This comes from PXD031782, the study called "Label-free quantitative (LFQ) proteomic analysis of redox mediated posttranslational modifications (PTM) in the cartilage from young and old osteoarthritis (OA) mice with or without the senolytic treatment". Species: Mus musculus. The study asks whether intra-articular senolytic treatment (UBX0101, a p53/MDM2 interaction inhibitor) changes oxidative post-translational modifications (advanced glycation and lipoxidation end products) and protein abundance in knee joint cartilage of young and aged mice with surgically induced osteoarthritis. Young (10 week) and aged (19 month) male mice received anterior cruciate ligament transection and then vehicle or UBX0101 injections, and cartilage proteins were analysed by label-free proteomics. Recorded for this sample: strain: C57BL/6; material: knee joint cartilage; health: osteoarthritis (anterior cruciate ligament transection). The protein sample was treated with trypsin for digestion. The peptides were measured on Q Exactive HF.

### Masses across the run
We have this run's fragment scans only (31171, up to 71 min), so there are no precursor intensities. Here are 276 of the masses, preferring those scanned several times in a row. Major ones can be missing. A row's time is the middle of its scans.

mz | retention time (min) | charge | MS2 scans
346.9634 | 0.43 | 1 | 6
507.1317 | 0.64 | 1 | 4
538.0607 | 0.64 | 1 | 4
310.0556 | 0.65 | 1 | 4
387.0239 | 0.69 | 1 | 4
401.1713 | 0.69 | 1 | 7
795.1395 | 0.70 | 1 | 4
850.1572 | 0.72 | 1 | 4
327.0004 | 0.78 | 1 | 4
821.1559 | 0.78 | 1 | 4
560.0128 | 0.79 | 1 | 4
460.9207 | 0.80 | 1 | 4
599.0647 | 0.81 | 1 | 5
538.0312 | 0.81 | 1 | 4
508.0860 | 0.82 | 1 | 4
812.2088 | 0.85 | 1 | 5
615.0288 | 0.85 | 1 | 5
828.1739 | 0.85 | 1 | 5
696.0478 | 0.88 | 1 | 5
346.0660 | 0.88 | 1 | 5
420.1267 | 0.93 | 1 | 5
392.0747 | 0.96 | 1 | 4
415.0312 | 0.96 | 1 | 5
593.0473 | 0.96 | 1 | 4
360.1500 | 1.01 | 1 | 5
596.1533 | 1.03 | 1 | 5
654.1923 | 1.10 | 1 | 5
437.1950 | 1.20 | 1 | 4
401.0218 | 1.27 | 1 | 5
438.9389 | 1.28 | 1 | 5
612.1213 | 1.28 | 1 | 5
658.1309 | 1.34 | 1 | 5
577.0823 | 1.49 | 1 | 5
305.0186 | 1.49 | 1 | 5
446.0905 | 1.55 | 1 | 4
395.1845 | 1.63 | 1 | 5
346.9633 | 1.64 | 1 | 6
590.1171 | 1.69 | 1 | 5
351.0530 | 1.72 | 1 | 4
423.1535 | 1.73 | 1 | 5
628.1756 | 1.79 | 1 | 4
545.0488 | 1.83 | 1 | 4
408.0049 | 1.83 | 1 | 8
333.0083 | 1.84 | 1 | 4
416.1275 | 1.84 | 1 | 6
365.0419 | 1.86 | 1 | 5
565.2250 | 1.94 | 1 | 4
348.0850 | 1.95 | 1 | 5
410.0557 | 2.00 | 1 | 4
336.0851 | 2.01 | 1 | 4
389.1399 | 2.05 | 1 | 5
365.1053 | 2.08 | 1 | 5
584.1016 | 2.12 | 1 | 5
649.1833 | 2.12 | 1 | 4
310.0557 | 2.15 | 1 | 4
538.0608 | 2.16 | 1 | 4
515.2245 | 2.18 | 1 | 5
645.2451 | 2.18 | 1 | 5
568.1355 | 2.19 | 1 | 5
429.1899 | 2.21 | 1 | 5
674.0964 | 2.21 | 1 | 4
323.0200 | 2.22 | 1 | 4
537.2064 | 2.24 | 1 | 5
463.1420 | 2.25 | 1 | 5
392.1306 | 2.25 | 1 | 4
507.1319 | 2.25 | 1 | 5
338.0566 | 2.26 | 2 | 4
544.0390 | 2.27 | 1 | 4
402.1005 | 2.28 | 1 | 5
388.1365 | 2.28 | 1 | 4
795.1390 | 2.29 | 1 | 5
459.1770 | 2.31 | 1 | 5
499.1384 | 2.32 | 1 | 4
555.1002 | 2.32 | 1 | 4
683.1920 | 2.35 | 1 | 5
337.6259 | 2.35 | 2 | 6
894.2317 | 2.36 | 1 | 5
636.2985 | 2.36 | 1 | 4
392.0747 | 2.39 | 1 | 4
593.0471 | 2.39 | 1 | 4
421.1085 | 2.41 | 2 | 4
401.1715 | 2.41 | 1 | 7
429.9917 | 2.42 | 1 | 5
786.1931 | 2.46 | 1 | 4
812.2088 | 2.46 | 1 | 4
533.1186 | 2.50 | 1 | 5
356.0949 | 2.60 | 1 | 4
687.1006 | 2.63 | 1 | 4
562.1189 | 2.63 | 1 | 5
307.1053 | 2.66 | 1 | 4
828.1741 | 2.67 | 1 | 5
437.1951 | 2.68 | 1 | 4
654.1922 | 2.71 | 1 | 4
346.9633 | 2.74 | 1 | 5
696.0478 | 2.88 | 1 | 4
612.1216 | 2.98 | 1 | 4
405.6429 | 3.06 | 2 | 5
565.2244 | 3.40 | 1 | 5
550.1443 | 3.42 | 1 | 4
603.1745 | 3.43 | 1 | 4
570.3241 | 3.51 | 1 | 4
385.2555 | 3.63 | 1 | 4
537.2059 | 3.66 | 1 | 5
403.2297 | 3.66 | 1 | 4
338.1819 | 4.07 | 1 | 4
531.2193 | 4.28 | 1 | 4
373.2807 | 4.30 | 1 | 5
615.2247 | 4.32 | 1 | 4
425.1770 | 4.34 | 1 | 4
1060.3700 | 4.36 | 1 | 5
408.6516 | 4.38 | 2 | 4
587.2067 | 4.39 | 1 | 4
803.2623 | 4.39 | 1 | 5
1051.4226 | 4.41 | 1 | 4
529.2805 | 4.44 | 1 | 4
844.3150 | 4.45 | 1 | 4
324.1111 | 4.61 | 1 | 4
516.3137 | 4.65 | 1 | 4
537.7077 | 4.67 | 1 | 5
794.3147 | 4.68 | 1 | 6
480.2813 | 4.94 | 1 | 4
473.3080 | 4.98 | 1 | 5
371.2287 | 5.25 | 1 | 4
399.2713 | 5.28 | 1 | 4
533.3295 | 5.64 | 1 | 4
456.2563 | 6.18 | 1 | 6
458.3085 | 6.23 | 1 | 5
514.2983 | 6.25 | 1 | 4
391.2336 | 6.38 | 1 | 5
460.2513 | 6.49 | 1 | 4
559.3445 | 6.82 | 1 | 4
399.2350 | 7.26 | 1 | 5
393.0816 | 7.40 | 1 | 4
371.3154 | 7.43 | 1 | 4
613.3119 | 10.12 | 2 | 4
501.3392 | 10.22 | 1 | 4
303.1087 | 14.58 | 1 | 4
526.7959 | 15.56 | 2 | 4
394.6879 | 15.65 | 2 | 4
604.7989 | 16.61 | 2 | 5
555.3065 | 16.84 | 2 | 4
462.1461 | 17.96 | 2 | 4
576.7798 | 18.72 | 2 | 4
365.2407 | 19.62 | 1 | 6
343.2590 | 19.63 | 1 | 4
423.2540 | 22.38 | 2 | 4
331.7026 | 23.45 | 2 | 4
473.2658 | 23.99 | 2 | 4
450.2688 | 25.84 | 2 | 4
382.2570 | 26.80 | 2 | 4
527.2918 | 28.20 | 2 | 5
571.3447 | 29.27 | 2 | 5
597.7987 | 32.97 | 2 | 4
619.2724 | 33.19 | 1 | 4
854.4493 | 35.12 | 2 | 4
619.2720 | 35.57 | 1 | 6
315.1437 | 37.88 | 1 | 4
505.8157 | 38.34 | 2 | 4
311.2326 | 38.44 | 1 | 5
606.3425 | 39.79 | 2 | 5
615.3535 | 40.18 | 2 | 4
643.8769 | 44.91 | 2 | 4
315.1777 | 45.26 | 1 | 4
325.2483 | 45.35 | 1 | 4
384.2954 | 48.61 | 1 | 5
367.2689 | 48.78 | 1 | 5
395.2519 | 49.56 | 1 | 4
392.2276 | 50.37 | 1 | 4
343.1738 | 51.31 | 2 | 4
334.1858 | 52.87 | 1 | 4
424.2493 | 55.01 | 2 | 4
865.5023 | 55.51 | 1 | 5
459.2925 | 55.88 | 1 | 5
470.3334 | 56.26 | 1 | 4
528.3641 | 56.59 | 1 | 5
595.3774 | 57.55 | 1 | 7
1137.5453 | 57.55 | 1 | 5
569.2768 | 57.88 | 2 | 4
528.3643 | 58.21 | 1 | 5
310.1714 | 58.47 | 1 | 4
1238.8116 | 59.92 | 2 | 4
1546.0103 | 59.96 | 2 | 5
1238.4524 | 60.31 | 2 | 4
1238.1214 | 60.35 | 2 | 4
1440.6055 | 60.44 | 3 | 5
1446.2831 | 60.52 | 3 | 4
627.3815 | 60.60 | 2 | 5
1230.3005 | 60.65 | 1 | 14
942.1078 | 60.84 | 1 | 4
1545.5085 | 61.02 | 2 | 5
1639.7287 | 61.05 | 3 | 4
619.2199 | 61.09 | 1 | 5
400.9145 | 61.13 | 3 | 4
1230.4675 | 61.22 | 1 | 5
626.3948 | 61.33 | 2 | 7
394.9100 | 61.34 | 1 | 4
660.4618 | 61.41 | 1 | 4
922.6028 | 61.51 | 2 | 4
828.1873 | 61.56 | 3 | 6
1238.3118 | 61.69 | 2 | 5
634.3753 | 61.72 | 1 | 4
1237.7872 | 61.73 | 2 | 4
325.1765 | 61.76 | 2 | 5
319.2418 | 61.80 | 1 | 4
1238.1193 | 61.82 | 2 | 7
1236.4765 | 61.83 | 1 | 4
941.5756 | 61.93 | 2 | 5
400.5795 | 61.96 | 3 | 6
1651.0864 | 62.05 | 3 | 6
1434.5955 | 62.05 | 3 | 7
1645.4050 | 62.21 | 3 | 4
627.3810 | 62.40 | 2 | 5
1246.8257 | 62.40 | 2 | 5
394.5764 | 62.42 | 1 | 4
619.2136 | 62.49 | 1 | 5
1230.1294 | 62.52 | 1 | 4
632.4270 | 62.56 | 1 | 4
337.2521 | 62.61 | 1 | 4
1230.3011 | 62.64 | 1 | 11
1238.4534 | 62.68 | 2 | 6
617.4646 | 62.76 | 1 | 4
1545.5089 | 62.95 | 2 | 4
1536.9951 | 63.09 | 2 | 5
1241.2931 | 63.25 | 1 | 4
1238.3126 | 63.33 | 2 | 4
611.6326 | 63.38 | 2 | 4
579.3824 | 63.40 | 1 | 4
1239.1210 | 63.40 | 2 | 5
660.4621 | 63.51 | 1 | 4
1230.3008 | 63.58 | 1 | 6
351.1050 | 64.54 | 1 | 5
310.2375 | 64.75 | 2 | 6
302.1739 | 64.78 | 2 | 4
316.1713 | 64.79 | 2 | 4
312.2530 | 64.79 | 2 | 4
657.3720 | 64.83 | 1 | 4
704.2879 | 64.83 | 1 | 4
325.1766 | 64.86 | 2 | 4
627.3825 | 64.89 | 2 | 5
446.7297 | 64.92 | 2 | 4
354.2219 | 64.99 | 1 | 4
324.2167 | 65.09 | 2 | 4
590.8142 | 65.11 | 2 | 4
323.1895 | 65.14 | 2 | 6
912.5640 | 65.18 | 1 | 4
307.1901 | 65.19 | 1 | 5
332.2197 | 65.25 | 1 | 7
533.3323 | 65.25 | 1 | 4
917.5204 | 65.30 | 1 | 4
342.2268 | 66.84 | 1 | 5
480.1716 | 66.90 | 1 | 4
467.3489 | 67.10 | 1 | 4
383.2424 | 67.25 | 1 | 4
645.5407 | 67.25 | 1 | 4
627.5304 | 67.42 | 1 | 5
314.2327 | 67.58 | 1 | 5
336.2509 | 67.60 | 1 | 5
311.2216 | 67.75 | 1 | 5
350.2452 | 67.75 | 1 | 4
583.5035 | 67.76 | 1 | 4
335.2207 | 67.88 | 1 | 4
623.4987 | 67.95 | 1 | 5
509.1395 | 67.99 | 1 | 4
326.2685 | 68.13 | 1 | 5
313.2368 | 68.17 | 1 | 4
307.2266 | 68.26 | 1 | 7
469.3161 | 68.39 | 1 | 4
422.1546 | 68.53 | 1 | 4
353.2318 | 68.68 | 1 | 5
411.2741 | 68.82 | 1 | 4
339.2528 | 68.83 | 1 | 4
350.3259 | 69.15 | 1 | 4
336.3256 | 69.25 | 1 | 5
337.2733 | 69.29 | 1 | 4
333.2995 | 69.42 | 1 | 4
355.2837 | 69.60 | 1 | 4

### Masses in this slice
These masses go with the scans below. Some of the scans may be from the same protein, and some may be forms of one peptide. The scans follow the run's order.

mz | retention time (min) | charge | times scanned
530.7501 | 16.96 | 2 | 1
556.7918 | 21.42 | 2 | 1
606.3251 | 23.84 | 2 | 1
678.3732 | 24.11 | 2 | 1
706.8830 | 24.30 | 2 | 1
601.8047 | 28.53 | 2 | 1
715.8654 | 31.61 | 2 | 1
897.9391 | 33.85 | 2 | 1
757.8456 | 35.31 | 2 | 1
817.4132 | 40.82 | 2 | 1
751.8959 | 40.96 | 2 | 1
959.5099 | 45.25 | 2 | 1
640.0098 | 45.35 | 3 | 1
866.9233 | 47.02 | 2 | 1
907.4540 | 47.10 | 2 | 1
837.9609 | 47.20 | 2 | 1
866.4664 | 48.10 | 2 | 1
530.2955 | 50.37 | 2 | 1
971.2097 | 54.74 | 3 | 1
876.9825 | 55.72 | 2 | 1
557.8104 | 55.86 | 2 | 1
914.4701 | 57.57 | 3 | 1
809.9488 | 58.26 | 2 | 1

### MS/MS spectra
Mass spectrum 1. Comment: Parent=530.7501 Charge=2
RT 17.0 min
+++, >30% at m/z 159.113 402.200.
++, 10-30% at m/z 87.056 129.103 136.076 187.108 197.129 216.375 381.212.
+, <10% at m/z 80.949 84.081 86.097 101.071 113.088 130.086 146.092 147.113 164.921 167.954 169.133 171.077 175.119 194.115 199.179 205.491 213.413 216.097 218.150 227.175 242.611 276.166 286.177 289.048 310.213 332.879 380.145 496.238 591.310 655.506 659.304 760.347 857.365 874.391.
Possible sequences: {"SVNTYDYAK": "firm"}
What each peak is:
| m/z | ion |
|---|---|
| 147.113 | y1 |
| 218.150 | y2 |
| 381.212 | y3 |
| 496.238 | y4 |
| 659.304 | y5 |
| 760.347 | y6 |
| 874.391 | y7 |
| 187.108 | b2 |
| 402.200 | b4 |
| 129.103 | y1-H2O |
| 130.086 | y1-NH3 |
| 857.365 | y7-NH3 |
| 159.113 | a2 |
| 216.097 | internal NT |
| 380.145 | internal TYD |
| 84.081 | imm K-NH3 |
| 87.056 | imm N |
| 136.076 | imm Y |

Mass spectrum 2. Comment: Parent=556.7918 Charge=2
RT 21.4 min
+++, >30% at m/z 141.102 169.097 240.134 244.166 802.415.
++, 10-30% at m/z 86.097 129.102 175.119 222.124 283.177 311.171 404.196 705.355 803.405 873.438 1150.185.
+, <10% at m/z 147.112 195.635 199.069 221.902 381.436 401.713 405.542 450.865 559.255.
Possible sequences: {"APAAPSITC[Carbamidomethyl]PK": "firm"}
What each peak is:
| m/z | ion |
|---|---|
| 147.112 | y1 |
| 244.166 | y2 |
| 404.196 | y3 |
| 705.355 | y6 |
| 802.415 | y7 |
| 401.713 | y7^2+ |
| 169.097 | b2 |
| 240.134 | b3 |
| 311.171 | b4 |
| 129.102 | y1-H2O |
| 222.124 | b3-H2O |
| 141.102 | a2 |
| 283.177 | a4 |
| 559.255 | internal PSITC[Carbamidomethyl] |
| 86.097 | imm L/I |

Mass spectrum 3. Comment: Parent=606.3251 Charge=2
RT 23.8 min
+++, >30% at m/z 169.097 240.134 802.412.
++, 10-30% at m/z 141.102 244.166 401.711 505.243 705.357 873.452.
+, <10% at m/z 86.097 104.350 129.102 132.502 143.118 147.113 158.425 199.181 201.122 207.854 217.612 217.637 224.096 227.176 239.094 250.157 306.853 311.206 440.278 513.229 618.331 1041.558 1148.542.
Compared with scan 2, this peptide measures about 99.07 Da heavier. Shared peaks include that scan's y1, y2, y6, y7 and y7^2+.
Possible sequences: {"VAPAAPSITC[Carbamidomethyl]PK": "firm"}
What each peak is:
| m/z | ion |
|---|---|
| 147.113 | y1 |
| 244.166 | y2 |
| 505.243 | y4 |
| 618.331 | y5 |
| 705.357 | y6 |
| 802.412 | y7 |
| 401.711 | y7^2+ |
| 873.452 | y8 |
| 1041.558 | y10 |
| 129.102 | y1-H2O |
| 250.157 | b3-H2O |
| 143.118 | a2 |
| 141.102 | internal AP-CO |
| 169.097 | internal AP |
| 240.134 | internal APA |
| 86.097 | imm L/I |

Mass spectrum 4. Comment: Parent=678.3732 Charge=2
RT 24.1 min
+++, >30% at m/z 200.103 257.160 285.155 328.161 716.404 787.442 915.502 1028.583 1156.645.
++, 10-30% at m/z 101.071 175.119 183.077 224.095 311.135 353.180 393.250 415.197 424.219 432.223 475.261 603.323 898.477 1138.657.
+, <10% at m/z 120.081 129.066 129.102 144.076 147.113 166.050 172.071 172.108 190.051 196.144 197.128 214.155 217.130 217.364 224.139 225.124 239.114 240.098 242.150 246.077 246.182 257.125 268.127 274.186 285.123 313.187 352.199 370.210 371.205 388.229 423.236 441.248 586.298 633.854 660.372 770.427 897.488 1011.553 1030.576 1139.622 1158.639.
Possible sequences: {"AQQIQALQSNVR": "firm"}
What each peak is:
| m/z | ion |
|---|---|
| 175.119 | y1 |
| 274.186 | y2 |
| 388.229 | y3 |
| 475.261 | y4 |
| 603.323 | y5 |
| 716.404 | y6 |
| 787.442 | y7 |
| 915.502 | y8 |
| 1028.583 | y9 |
| 1156.645 | y10 |
| 200.103 | b2 |
| 328.161 | b3 |
| 441.248 | b4 |
| 257.160 | y2-NH3 |
| 371.205 | y3-NH3 |
| 586.298 | y5-NH3 |
| 897.488 | y8-H2O |
| 898.477 | y8-NH3 |
| 1011.553 | y9-NH3 |
| 1139.622 | y10-NH3 |
| 633.854 | y11-H2O^2+ |
| 183.077 | b2-NH3 |
| 311.135 | b3-NH3 |
| 423.236 | b4-H2O |
| 424.219 | b4-NH3 |
| 172.108 | a2 |
| 214.155 | internal QI-CO |
| 242.150 | internal QI |
| 257.125 | internal QQ |
| 313.187 | internal IQA |
| 370.210 | internal QQI |
| 101.071 | imm Q |

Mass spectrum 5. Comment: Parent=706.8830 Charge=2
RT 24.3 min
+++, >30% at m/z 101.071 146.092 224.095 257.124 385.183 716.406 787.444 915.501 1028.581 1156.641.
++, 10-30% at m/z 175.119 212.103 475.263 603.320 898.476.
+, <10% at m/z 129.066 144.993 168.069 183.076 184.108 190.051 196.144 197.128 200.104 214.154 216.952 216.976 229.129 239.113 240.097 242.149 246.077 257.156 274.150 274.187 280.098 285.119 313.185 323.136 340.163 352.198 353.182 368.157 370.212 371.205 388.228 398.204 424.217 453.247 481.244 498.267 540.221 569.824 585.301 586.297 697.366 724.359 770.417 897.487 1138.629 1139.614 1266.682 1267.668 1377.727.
Compared with scan 4, this peptide measures about 57.02 Da heavier. The peaks in common include scan 4's y3, y4, y5, y6, y7, y8, y9 and y10. Shifted by that mass: that scan's b2 to 257.124, b3 to 385.183, b4 to 498.267.
Possible sequences: {"[Carbamidomethyl]-AQQIQALQSNVR": "fair"}
What each peak is:
| m/z | ion |
|---|---|
| 175.119 | y1 |
| 274.187 | y2 |
| 388.228 | y3 |
| 475.263 | y4 |
| 603.320 | y5 |
| 716.406 | y6 |
| 787.444 | y7 |
| 915.501 | y8 |
| 1028.581 | y9 |
| 1156.641 | y10 |
| 129.066 | b1 |
| 257.124 | b2 |
| 385.183 | b3 |
| 498.267 | b4 |
| 697.366 | b6 |
| 371.205 | y3-NH3 |
| 586.297 | y5-NH3 |
| 770.417 | y7-NH3 |
| 897.487 | y8-H2O |
| 898.476 | y8-NH3 |
| 1138.629 | y10-H2O |
| 1139.614 | y10-NH3 |
| 569.824 | y10-H2O^2+ |
| 1266.682 | y11-H2O |
| 1267.668 | y11-NH3 |
| 239.113 | b2-H2O |
| 240.097 | b2-NH3 |
| 368.157 | b3-NH3 |
| 481.244 | b4-NH3 |
| 101.071 | a1 |
| 229.129 | a2 |
| 200.104 | internal QA |
| 214.154 | internal QI-CO |
| 242.149 | internal QI |
| 313.185 | internal IQA |

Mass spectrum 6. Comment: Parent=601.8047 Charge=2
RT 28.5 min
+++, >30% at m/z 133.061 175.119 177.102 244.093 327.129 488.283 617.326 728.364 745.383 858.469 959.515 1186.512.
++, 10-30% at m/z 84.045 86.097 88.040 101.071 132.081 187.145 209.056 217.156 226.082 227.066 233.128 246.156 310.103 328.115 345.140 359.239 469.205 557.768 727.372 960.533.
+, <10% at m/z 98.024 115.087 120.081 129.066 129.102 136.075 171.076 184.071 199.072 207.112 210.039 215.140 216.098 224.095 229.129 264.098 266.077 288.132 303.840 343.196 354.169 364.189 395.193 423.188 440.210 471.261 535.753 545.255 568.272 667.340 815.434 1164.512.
Possible sequences: {"DQTLQEELAR": "firm"}
What each peak is:
| m/z | ion |
|---|---|
| 175.119 | y1 |
| 246.156 | y2 |
| 359.239 | y3 |
| 488.283 | y4 |
| 617.326 | y5 |
| 745.383 | y6 |
| 858.469 | y7 |
| 959.515 | y8 |
| 244.093 | b2 |
| 345.140 | b3 |
| 229.129 | y2-NH3 |
| 727.372 | y6-H2O |
| 728.364 | y6-NH3 |
| 364.189 | y6-H2O^2+ |
| 226.082 | b2-H2O |
| 227.066 | b2-NH3 |
| 327.129 | b3-H2O |
| 328.115 | b3-NH3 |
| 440.210 | b4-H2O |
| 568.272 | b5-H2O |
| 88.040 | a1 |
| 216.098 | a2 |
| 187.145 | internal TL-CO |
| 215.140 | internal TL |
| 343.196 | internal QTL |
| 84.045 | imm E-H2O |
| 86.097 | imm L/I |
| 101.071 | imm Q |

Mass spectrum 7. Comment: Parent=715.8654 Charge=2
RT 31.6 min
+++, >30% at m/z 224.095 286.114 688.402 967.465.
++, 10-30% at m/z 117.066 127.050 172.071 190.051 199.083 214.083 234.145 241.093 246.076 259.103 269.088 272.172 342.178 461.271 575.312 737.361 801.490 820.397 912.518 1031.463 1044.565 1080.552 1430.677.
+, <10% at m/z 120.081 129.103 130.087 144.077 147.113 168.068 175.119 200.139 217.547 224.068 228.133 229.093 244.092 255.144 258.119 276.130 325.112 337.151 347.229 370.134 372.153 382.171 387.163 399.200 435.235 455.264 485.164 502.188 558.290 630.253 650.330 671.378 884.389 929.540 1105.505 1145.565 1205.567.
Possible sequences: {"[Carbamidomethyl]-SNQDQILNNLSK": "fair"}
What each peak is:
| m/z | ion |
|---|---|
| 147.113 | y1 |
| 234.145 | y2 |
| 347.229 | y3 |
| 461.271 | y4 |
| 575.312 | y5 |
| 688.402 | y6 |
| 801.490 | y7 |
| 929.540 | y8 |
| 1044.565 | y9 |
| 259.103 | b2 |
| 387.163 | b3 |
| 502.188 | b4 |
| 630.253 | b5 |
| 129.103 | y1-H2O |
| 130.087 | y1-NH3 |
| 558.290 | y5-NH3 |
| 671.378 | y6-NH3 |
| 912.518 | y8-NH3 |
| 241.093 | b2-H2O |
| 370.134 | b3-NH3 |
| 485.164 | b4-NH3 |
| 117.066 | a1 |
| 342.178 | internal LNN |
| 372.153 | internal QDQ |
| 455.264 | internal ILNN |

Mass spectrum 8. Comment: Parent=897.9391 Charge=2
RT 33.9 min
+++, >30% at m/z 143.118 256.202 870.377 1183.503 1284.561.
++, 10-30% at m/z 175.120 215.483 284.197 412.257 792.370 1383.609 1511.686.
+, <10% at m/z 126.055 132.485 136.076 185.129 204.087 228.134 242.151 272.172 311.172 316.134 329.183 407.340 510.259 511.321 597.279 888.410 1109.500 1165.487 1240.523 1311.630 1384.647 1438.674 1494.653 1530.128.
Possible sequences: {"[Carbamidomethyl]-LLQVTPTDSGEYVC[Carbamidomethyl]R": "tentative"}
What each peak is:
| m/z | ion |
|---|---|
| 175.120 | y1 |
| 597.279 | y4 |
| 870.377 | y7 |
| 1183.503 | y10 |
| 1284.561 | y11 |
| 1383.609 | y12 |
| 1511.686 | y13 |
| 284.197 | b2 |
| 412.257 | b3 |
| 511.321 | b4 |
| 1165.487 | y10-H2O |
| 1494.653 | y13-NH3 |
| 143.118 | a1 |
| 256.202 | a2 |
| 228.134 | internal QV |
| 242.151 | internal LQ |
| 311.172 | internal QVT-H2O |
| 329.183 | internal QVT |
| 136.076 | imm Y |

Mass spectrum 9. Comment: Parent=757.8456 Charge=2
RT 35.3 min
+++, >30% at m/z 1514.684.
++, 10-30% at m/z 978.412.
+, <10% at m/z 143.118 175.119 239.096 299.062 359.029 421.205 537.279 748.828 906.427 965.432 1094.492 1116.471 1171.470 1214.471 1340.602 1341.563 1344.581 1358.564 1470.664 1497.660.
Possible sequences: {"GLIDEANQDFTNR + a sodium ion in place of a proton (+21.982 Da) (site open)": "tentative"}
What each peak is:
| m/z | ion |
|---|---|
| 175.119 | y1 |
| 537.279 | y4 |
| 1094.492 | y9 |
| 1344.581 | y11 |
| 421.205 | b4 |
| 978.412 | b9 |
| 1214.471 | y10-NH3 |
| 143.118 | a2 |
| 1514.684 | precursor |

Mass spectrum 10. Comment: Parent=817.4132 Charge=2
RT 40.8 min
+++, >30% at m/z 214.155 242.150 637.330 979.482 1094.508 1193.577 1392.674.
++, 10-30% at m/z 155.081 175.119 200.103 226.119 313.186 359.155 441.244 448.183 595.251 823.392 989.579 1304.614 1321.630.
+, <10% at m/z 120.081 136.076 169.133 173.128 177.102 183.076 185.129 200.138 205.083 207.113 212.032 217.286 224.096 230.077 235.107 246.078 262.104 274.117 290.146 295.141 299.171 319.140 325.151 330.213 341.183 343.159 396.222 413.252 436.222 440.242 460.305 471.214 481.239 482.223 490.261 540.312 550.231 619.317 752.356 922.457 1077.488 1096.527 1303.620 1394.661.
Possible sequences: {"[Carbamidomethyl]-ALAQVDGVADFTVDR": "fair"}
What each peak is:
| m/z | ion |
|---|---|
| 175.119 | y1 |
| 290.146 | y2 |
| 490.261 | y4 |
| 637.330 | y5 |
| 752.356 | y6 |
| 823.392 | y7 |
| 922.457 | y8 |
| 979.482 | y9 |
| 1094.508 | y10 |
| 1193.577 | y11 |
| 1321.630 | y12 |
| 1392.674 | y13 |
| 242.150 | b2 |
| 313.186 | b3 |
| 441.244 | b4 |
| 540.312 | b5 |
| 619.317 | y5-H2O |
| 481.239 | y9-H2O^2+ |
| 1077.488 | y10-NH3 |
| 1303.620 | y12-H2O |
| 1304.614 | y12-NH3 |
| 214.155 | a2 |
| 413.252 | a4 |
| 185.129 | internal LA |
| 200.103 | internal AQ |
| 299.171 | internal AQV |
| 343.159 | internal QVD |
| 120.081 | imm F |

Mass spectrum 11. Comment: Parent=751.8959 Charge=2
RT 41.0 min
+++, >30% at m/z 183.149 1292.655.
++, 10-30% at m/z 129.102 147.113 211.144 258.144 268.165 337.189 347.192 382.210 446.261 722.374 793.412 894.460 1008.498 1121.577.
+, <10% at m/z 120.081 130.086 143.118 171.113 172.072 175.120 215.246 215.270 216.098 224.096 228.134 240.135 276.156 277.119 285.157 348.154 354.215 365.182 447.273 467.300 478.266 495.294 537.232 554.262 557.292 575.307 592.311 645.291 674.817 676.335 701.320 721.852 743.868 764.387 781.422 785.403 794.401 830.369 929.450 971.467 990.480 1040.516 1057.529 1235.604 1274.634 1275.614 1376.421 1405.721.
Possible sequences: {"PIGNLNTAFEVAEK": "firm"}
What each peak is:
| m/z | ion |
|---|---|
| 147.113 | y1 |
| 276.156 | y2 |
| 347.192 | y3 |
| 446.261 | y4 |
| 575.307 | y5 |
| 722.374 | y6 |
| 793.412 | y7 |
| 894.460 | y8 |
| 1008.498 | y9 |
| 1121.577 | y10 |
| 1292.655 | y12 |
| 1405.721 | y13 |
| 211.144 | b2 |
| 268.165 | b3 |
| 382.210 | b4 |
| 495.294 | b5 |
| 781.422 | b8 |
| 1057.529 | b10 |
| 129.102 | y1-H2O |
| 130.086 | y1-NH3 |
| 258.144 | y2-H2O |
| 557.292 | y5-H2O |
| 990.480 | y9-H2O |
| 1274.634 | y12-H2O |
| 1275.614 | y12-NH3 |
| 365.182 | b4-NH3 |
| 478.266 | b5-NH3 |
| 592.311 | b6-NH3 |
| 764.387 | b8-NH3 |
| 1040.516 | b10-NH3 |
| 183.149 | a2 |
| 354.215 | a4 |
| 467.300 | a5 |
| 143.118 | internal IG-CO |
| 171.113 | internal IG |
| 172.072 | internal GN |
| 216.098 | internal NT |
| 228.134 | internal NL |
| 277.119 | internal FE |
| 285.157 | internal IGN |
| 348.154 | internal AFE |
| 120.081 | imm F |

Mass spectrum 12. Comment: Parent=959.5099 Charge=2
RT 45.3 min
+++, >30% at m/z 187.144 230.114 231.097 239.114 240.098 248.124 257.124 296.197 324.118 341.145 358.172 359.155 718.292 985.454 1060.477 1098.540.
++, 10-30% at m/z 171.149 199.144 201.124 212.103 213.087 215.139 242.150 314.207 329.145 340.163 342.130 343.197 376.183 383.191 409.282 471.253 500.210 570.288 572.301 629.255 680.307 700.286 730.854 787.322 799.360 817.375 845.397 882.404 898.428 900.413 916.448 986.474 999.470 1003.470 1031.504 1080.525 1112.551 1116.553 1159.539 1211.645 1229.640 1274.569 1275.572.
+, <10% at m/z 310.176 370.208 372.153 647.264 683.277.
Possible sequences: {"VVSGSGTQEASILVTIQQT": "firm"}
What each peak is:
| m/z | ion |
|---|---|
| 248.124 | y2 |
| 376.183 | y3 |
| 199.144 | b2 |
| 343.197 | b4 |
| 845.397 | b9 |
| 1003.470 | b11 |
| 1116.553 | b12 |
| 1229.640 | b13 |
| 230.114 | y2-H2O |
| 231.097 | y2-NH3 |
| 358.172 | y3-H2O |
| 359.155 | y3-NH3 |
| 471.253 | y4-H2O |
| 572.301 | y5-H2O |
| 570.288 | b7-H2O |
| 898.428 | b10-H2O |
| 985.454 | b11-H2O |
| 1098.540 | b12-H2O |
| 171.149 | a2 |
| 296.197 | internal SIL-H2O |
| 314.207 | internal SIL |
| 329.145 | internal QEA |
| 370.208 | internal IQQ |

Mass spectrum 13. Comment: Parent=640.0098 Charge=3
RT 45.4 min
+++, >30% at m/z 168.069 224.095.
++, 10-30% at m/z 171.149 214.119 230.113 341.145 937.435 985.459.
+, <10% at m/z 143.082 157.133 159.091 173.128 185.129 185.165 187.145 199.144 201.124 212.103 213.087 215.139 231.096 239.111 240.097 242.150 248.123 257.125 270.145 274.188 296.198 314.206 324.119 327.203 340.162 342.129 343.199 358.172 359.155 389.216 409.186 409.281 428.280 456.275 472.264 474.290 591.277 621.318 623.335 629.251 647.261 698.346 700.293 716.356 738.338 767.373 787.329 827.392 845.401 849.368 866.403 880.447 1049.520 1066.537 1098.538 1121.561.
Same neutral mass as scan 12, in a different charge state and at about the same time. Shared peaks include scan 12's b2, b4, b9 and y2.
Possible sequences: {"VVSGSGTQEASILVTIQQT": "good"}
What each peak is:
| m/z | ion |
|---|---|
| 248.123 | y2 |
| 199.144 | b2 |
| 343.199 | b4 |
| 716.356 | b8 |
| 845.401 | b9 |
| 230.113 | y2-H2O |
| 231.096 | y2-NH3 |
| 358.172 | y3-H2O |
| 359.155 | y3-NH3 |
| 698.346 | b8-H2O |
| 827.392 | b9-H2O |
| 985.459 | b11-H2O |
| 1098.538 | b12-H2O |
| 171.149 | a2 |
| 296.198 | internal SIL-H2O |
| 314.206 | internal SIL |

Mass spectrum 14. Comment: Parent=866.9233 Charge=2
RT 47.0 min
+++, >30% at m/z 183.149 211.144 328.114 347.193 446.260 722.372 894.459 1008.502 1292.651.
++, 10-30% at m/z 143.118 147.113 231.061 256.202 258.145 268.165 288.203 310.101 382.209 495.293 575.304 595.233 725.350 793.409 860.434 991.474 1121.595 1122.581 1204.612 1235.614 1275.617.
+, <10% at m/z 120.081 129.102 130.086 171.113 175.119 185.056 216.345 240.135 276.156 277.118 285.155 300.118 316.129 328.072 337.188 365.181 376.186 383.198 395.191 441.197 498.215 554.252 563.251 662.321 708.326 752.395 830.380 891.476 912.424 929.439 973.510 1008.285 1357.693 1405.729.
Against scan 11, this peptide measures about 230.05 Da heavier. Shared peaks include scan 11's y5, y6, y7, y8, y9, y10, y12 and y13. Moved by the same mass: scan 11's b2 to 441.197 (b4 here), b3 to 498.215 (b5 here), b5 to 725.350 (b7 here).
Possible sequences: {"DDPIGNLNTAFEVAEK": "firm"}
What each peak is:
| m/z | ion |
|---|---|
| 147.113 | y1 |
| 276.156 | y2 |
| 347.193 | y3 |
| 446.260 | y4 |
| 575.304 | y5 |
| 722.372 | y6 |
| 793.409 | y7 |
| 894.459 | y8 |
| 1008.502 | y9 |
| 1121.595 | y10 |
| 1235.614 | y11 |
| 1292.651 | y12 |
| 1405.729 | y13 |
| 231.061 | b2 |
| 328.114 | b3 |
| 441.197 | b4 |
| 498.215 | b5 |
| 725.350 | b7 |
| 129.102 | y1-H2O |
| 130.086 | y1-NH3 |
| 258.145 | y2-H2O |
| 991.474 | y9-NH3 |
| 1275.617 | y12-NH3 |
| 310.101 | b3-H2O |
| 595.233 | b6-NH3 |
| 708.326 | b7-NH3 |
| 300.118 | a3 |
| 143.118 | internal IG-CO |
| 171.113 | internal IG |
| 183.149 | internal PI-CO |
| 211.144 | internal PI |
| 268.165 | internal PIG |
| 277.118 | internal FE |
| 285.155 | internal IGN |
| 376.186 | internal FEV |
| 382.209 | internal PIGN |
| 495.293 | internal PIGNL |
| 120.081 | imm F |

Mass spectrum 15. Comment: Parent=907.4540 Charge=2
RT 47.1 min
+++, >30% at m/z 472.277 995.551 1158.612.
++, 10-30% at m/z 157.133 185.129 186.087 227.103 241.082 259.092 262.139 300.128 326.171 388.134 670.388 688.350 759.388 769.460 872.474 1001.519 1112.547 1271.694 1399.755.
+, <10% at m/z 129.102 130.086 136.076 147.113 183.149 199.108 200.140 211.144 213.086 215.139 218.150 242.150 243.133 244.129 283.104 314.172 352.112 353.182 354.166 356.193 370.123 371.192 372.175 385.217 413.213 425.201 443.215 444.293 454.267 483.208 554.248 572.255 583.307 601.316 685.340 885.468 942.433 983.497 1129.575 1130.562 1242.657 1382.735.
Possible sequences: {"AIEEELQEIASEPIDK": "firm"}
What each peak is:
| m/z | ion |
|---|---|
| 147.113 | y1 |
| 262.139 | y2 |
| 472.277 | y4 |
| 601.316 | y5 |
| 688.350 | y6 |
| 759.388 | y7 |
| 872.474 | y8 |
| 1001.519 | y9 |
| 1129.575 | y10 |
| 1242.657 | y11 |
| 185.129 | b2 |
| 314.172 | b3 |
| 443.215 | b4 |
| 572.255 | b5 |
| 685.340 | b6 |
| 942.433 | b8 |
| 129.102 | y1-H2O |
| 130.086 | y1-NH3 |
| 244.129 | y2-H2O |
| 454.267 | y4-H2O |
| 583.307 | y5-H2O |
| 983.497 | y9-H2O |
| 1112.547 | y10-NH3 |
| 425.201 | b4-H2O |
| 554.248 | b5-H2O |
| 157.133 | a2 |
| 183.149 | internal PI-CO |
| 199.108 | internal EP-CO |
| 211.144 | internal PI |
| 215.139 | internal IE-CO |
| 227.103 | internal EP |
| 241.082 | internal EE-H2O |
| 242.150 | internal LQ |
| 243.133 | internal IE |
| 259.092 | internal EE |
| 326.171 | internal PID |
| 353.182 | internal ELQ-H2O |
| 354.166 | internal IEE-H2O |
| 370.123 | internal EEE-H2O |
| 371.192 | internal ELQ |
| 372.175 | internal IEE |
| 388.134 | internal EEE |

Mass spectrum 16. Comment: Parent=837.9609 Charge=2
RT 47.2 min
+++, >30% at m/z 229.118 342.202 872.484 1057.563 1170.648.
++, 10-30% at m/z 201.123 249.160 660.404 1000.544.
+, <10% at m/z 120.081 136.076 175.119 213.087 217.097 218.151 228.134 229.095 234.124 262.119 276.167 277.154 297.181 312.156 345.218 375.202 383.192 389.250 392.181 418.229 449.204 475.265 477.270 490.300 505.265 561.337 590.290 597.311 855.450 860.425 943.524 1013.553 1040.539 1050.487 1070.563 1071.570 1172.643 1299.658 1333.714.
Possible sequences: {"DIIYIGGAPDVATLTR": "good"}
What each peak is:
| m/z | ion |
|---|---|
| 175.119 | y1 |
| 276.167 | y2 |
| 389.250 | y3 |
| 490.300 | y4 |
| 561.337 | y5 |
| 660.404 | y6 |
| 872.484 | y8 |
| 943.524 | y9 |
| 1000.544 | y10 |
| 1057.563 | y11 |
| 1170.648 | y12 |
| 1333.714 | y13 |
| 229.118 | b2 |
| 342.202 | b3 |
| 505.265 | b4 |
| 855.450 | y8-NH3 |
| 1040.539 | y11-NH3 |
| 201.123 | a2 |
| 477.270 | a4 |
| 213.087 | internal PD |
| 228.134 | internal IGG |
| 249.160 | internal IY-CO |
| 277.154 | internal IY |
| 312.156 | internal PDV |
| 383.192 | internal APDV |
| 136.076 | imm Y |
Further peaks fit a co-eluting peptide: NFINNPLAQADWAAK [z=2] - y2 218.151, b2 262.119, b3 375.202, y4 475.265, y5 590.290, y8 860.425, y10 1070.563

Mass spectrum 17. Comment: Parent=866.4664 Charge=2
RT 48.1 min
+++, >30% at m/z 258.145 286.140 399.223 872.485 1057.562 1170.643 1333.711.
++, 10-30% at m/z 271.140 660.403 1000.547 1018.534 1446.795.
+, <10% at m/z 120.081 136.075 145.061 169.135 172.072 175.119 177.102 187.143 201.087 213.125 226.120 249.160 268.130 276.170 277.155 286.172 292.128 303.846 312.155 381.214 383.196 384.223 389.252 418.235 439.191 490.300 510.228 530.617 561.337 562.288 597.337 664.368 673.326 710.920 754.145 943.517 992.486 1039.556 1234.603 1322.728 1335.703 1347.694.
Relative to scan 16, this peptide measures about 57.01 Da heavier. Shared peaks include that scan's y5, y6, y8, y9, y10, y11, y12 and y13. Moved by the same mass: scan 16's b3 to 399.223, b4 to 562.288.
Possible sequences: {"[Carbamidomethyl]-DIIYIGGAPDVATLTR": "tentative", "D[Carbamidomethyl]IIYIGGAPDVATLTR": "speculative"}
Same sequence; the site is what is uncertain.
What each peak is under the best match:
| m/z | ion |
|---|---|
| 175.119 | y1 |
| 276.170 | y2 |
| 389.252 | y3 |
| 490.300 | y4 |
| 561.337 | y5 |
| 660.403 | y6 |
| 872.485 | y8 |
| 943.517 | y9 |
| 1000.547 | y10 |
| 1057.562 | y11 |
| 1170.643 | y12 |
| 1333.711 | y13 |
| 1446.795 | y14 |
| 286.140 | b2 |
| 399.223 | b3 |
| 562.288 | b4 |
| 1039.556 | y11-H2O |
| 268.130 | b2-H2O |
| 381.214 | b3-H2O |
| 145.061 | a1 |
| 258.145 | a2 |
| 226.120 | internal GAP |
| 249.160 | internal IY-CO |
| 277.155 | internal IY |
| 312.155 | internal PDV |
| 136.075 | imm Y |

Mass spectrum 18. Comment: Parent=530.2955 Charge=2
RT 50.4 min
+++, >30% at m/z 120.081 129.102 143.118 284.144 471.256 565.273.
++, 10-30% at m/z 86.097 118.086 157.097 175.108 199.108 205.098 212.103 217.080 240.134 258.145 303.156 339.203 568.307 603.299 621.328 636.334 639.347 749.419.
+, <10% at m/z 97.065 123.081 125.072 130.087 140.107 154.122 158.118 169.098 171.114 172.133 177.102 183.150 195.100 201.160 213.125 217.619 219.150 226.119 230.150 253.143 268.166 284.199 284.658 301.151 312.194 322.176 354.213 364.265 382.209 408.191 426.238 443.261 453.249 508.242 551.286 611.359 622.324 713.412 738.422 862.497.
Possible sequences: {"[Carbamidomethyl]-LSVNPAVFGV": "good"}
What each peak is:
| m/z | ion |
|---|---|
| 118.086 | y1 |
| 175.108 | y2 |
| 322.176 | y3 |
| 171.114 | b1 |
| 258.145 | b2 |
| 471.256 | b4 |
| 568.307 | b5 |
| 639.347 | b6 |
| 738.422 | b7 |
| 157.097 | y2-H2O |
| 240.134 | b2-H2O |
| 339.203 | b3-H2O |
| 453.249 | b4-H2O |
| 551.286 | b5-NH3 |
| 622.324 | b6-NH3 |
| 143.118 | a1 |
| 230.150 | a2 |
| 443.261 | a4 |
| 169.098 | internal PA |
| 177.102 | internal FG-CO |
| 205.098 | internal FG |
| 212.103 | internal NP |
| 268.166 | internal PAV |
| 301.151 | internal SVN |
| 382.209 | internal VNPA |
| 86.097 | imm L/I |
| 120.081 | imm F |

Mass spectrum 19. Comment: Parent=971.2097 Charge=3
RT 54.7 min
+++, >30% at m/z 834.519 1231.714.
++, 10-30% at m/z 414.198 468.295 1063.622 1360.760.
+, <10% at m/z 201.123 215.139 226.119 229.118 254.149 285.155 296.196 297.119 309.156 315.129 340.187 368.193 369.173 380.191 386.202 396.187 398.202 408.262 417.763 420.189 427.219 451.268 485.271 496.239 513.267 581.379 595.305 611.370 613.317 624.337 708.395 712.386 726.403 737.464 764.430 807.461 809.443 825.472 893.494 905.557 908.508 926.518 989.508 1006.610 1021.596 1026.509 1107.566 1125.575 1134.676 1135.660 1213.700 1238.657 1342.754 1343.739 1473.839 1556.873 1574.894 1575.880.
Possible sequences: {"VEGGAVPLESSVLVTIEPAGTAPGVIPPVR": "firm"}
What each peak is:
| m/z | ion |
|---|---|
| 468.295 | y4 |
| 581.379 | y5 |
| 737.464 | y7 |
| 834.519 | y8 |
| 417.763 | y8^2+ |
| 905.557 | y9 |
| 1006.610 | y10 |
| 1063.622 | y11 |
| 1134.676 | y12 |
| 1231.714 | y13 |
| 1360.760 | y14 |
| 1473.839 | y15 |
| 1574.894 | y16 |
| 229.118 | b2 |
| 414.198 | b5 |
| 513.267 | b6 |
| 1026.509 | b11 |
| 1125.575 | b12 |
| 1238.657 | b13 |
| 451.268 | y4-NH3 |
| 1213.700 | y13-H2O |
| 1342.754 | y14-H2O |
| 1343.739 | y14-NH3 |
| 1556.873 | y16-H2O |
| 1021.596 | y21-H2O^2+ |
| 396.187 | b5-H2O |
| 1107.566 | b12-H2O |
| 201.123 | a2 |
| 386.202 | a5 |
| 485.271 | a6 |
| 215.139 | internal TI |
| 226.119 | internal PAG |
| 254.149 | internal PGV |
| 285.155 | internal GGAV |
| 315.129 | internal EGGA |
| 340.187 | internal PLE |
| 398.202 | internal PAGTA |
| 427.219 | internal PLES |
| 613.317 | internal PLESSV |

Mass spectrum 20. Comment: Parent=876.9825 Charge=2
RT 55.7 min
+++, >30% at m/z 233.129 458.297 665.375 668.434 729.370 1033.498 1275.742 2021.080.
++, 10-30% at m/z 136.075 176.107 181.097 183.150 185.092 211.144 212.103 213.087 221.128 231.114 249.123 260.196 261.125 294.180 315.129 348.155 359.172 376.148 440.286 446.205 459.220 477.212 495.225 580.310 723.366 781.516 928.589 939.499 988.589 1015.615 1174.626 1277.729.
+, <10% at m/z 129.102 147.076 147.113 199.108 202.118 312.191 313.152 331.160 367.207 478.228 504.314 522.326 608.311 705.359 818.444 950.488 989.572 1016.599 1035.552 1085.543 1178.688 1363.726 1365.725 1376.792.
Possible sequences: {"FTQTPYSFLPLPTIK": "firm"}
What each peak is:
| m/z | ion |
|---|---|
| 147.113 | y1 |
| 260.196 | y2 |
| 458.297 | y4 |
| 668.434 | y6 |
| 781.516 | y7 |
| 928.589 | y8 |
| 1015.615 | y9 |
| 1178.688 | y10 |
| 1275.742 | y11 |
| 1376.792 | y12 |
| 249.123 | b2 |
| 478.228 | b4 |
| 1085.543 | b9 |
| 129.102 | y1-H2O |
| 440.286 | y4-H2O |
| 231.114 | b2-H2O |
| 359.172 | b3-H2O |
| 221.128 | a2 |
| 294.180 | internal LPT-H2O |
| 312.191 | internal LPT |
| 313.152 | internal TQT-H2O |
| 331.160 | internal TQT |
| 348.155 | internal PYS |
| 495.225 | internal PYSF |
| 522.326 | internal PLPTI |
| 608.311 | internal PYSFL |
| 705.359 | internal PYSFLP |
| 136.075 | imm Y |

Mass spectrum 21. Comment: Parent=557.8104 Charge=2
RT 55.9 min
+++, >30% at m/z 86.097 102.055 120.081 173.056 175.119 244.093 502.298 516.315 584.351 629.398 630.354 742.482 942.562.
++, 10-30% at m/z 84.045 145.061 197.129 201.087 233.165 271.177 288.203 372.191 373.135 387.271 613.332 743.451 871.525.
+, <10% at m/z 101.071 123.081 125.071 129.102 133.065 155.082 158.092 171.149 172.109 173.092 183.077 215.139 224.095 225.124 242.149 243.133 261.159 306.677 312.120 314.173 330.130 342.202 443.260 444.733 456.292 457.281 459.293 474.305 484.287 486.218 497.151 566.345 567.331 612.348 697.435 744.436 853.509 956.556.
Possible sequences: {"[Carbamyl]-EAEILEVLR": "good"}
What each peak is:
| m/z | ion |
|---|---|
| 175.119 | y1 |
| 288.203 | y2 |
| 387.271 | y3 |
| 516.315 | y4 |
| 629.398 | y5 |
| 742.482 | y6 |
| 871.525 | y7 |
| 942.562 | y8 |
| 173.056 | b1 |
| 244.093 | b2 |
| 373.135 | b3 |
| 486.218 | b4 |
| 158.092 | y1-NH3 |
| 271.177 | y2-NH3 |
| 853.509 | y7-H2O |
| 145.061 | a1 |
| 173.092 | internal AE-CO |
| 183.077 | internal AE-H2O |
| 201.087 | internal AE |
| 215.139 | internal EI-CO |
| 225.124 | internal EI-H2O |
| 243.133 | internal EI |
| 314.173 | internal AEI |
| 342.202 | internal LEV |
| 84.045 | imm E-H2O |
| 86.097 | imm L/I |
| 102.055 | imm E |

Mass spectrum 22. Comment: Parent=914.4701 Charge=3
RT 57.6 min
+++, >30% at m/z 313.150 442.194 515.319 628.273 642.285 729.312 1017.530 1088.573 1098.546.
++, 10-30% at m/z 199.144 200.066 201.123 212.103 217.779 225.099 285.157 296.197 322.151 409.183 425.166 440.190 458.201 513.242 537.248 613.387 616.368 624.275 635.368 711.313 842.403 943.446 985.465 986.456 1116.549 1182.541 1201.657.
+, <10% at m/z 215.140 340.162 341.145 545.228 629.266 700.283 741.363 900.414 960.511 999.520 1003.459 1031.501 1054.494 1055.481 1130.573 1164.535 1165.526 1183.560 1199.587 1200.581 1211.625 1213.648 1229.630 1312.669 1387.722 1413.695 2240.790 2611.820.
Against scan 12, this peptide measures about 823.38 Da heavier. Recurring here: scan 12's b2, b11, b12 and b13. Moved by the same mass: that scan's y3 to 1199.587 (y11 here).
Possible sequences: {"VVSGSGTQEASILVTIQQTLSPSHSQS": "firm"}
What each peak is:
| m/z | ion |
|---|---|
| 458.201 | y4 |
| 545.228 | y5 |
| 642.285 | y6 |
| 729.312 | y7 |
| 842.403 | y8 |
| 943.446 | y9 |
| 1199.587 | y11 |
| 1312.669 | y12 |
| 1413.695 | y13 |
| 199.144 | b2 |
| 1003.459 | b11 |
| 1116.549 | b12 |
| 1229.630 | b13 |
| 440.190 | y4-H2O |
| 624.275 | y6-H2O |
| 711.313 | y7-H2O |
| 1054.494 | y10-NH3 |
| 1182.541 | y11-NH3 |
| 985.465 | b11-H2O |
| 986.456 | b11-NH3 |
| 1098.546 | b12-H2O |
| 1211.625 | b13-H2O |
| 322.151 | internal PSH |
| 409.183 | internal SPSH |
| 1200.581 | y11 isotope |

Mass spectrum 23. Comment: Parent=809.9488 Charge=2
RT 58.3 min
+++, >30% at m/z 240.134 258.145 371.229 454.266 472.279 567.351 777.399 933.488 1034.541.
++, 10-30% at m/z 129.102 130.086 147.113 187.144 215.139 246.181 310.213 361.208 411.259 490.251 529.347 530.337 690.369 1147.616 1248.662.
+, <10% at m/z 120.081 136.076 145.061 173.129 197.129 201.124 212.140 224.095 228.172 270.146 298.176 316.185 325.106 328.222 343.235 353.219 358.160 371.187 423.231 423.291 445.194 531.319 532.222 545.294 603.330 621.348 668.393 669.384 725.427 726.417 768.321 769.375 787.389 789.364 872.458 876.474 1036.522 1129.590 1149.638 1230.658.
Possible sequences: {"[Carbamyl]-TILTLTGVSSLEDVK": "good"}
What each peak is:
| m/z | ion |
|---|---|
| 147.113 | y1 |
| 246.181 | y2 |
| 361.208 | y3 |
| 490.251 | y4 |
| 603.330 | y5 |
| 690.369 | y6 |
| 777.399 | y7 |
| 876.474 | y8 |
| 933.488 | y9 |
| 1034.541 | y10 |
| 1147.616 | y11 |
| 1248.662 | y12 |
| 145.061 | b1 |
| 258.145 | b2 |
| 371.229 | b3 |
| 472.279 | b4 |
| 129.102 | y1-H2O |
| 130.086 | y1-NH3 |
| 228.172 | y2-H2O |
| 1230.658 | y12-H2O |
| 240.134 | b2-H2O |
| 353.219 | b3-H2O |
| 454.266 | b4-H2O |
| 567.351 | b5-H2O |
| 668.393 | b6-H2O |
| 725.427 | b7-H2O |
| 343.235 | a3 |
| 173.129 | internal SL-CO |
| 187.144 | internal LT-CO |
| 197.129 | internal LT-H2O |
| 201.124 | internal SL |
| 215.139 | internal LT |
| 298.176 | internal TLT-H2O |
| 310.213 | internal ILT-H2O |
| 316.185 | internal TLT |
| 328.222 | internal ILT |
| 358.160 | internal LED |
| 445.194 | internal SLED |

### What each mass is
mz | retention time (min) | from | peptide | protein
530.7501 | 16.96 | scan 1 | SVNTYDYAK | Matn2
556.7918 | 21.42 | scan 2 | APAAPSITC[Carbamidomethyl]PK | Pcolce
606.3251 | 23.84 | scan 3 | VAPAAPSITC[Carbamidomethyl]PK | Pcolce
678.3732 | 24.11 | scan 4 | AQQIQALQSNVR | Fga
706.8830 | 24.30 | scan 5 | [Carbamidomethyl]-AQQIQALQSNVR (uncertain) | Fga, if the peptide is right
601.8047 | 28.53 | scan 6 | DQTLQEELAR | Actn3
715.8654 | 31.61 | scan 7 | [Carbamidomethyl]-SNQDQILNNLSK (uncertain) | Pcolce, if the peptide is right
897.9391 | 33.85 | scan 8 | [Carbamidomethyl]-LLQVTPTDSGEYVC[Carbamidomethyl]R (uncertain) | Hspg2, if the peptide is right
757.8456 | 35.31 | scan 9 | GLIDEANQDFTNR plus a sodium ion in place of a proton (+21.982 Da), site not determined (only a guess) | Fga, if the peptide is right
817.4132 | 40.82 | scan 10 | [Carbamidomethyl]-ALAQVDGVADFTVDR (uncertain) | Cpox, if the peptide is right
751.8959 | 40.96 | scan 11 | PIGNLNTAFEVAEK | Actn3
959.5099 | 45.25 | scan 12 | VVSGSGTQEASILVTIQQT | Hspg2
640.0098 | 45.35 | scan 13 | VVSGSGTQEASILVTIQQT | Hspg2
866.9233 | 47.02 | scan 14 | DDPIGNLNTAFEVAEK | Actn3
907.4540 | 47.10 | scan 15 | AIEEELQEIASEPIDK | Matn2
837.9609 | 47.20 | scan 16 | DIIYIGGAPDVATLTR | Hspg2
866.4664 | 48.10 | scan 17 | [Carbamidomethyl]-DIIYIGGAPDVATLTR (uncertain) | Hspg2, if the peptide is right
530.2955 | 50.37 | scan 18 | [Carbamidomethyl]-LSVNPAVFGV | Vwa5a
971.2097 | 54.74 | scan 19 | VEGGAVPLESSVLVTIEPAGTAPGVIPPVR | Hspg2
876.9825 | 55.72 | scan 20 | FTQTPYSFLPLPTIK | Hspg2
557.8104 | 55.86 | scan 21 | [Carbamyl]-EAEILEVLR | Cpox
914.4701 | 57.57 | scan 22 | VVSGSGTQEASILVTIQQTLSPSHSQS | Hspg2
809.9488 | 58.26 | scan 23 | [Carbamyl]-TILTLTGVSSLEDVK | Pgp

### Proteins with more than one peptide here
- Scans 1 and 15: 2 peptides of Matrilin-2 (Matn2, O08746). These scans cover residues 67-75 and 797-812 of its 956 residues.
- Scans 2 and 3: 2 peptides of Procollagen C-endopeptidase enhancer 1 (Pcolce, Q61398). These scans cover residues 332-343 of its 468 residues. Scan 7 may belong here too.
- Scans 6, 11 and 14: 3 peptides of Alpha-actinin-3 (Actn3, O88990). These scans cover residues 212-227 and 628-637 of its 900 residues.
- Scans 12, 13, 16, 19, 20 and 22: 5 peptides of Basement membrane-specific heparan sulfate proteoglycan core protein (Hspg2, E9PZ16). These scans cover residues 2409-2438, 2503-2529, 3662-3676 and 4322-4337 of its 4383 residues. Scans 8 and 17 may belong here too.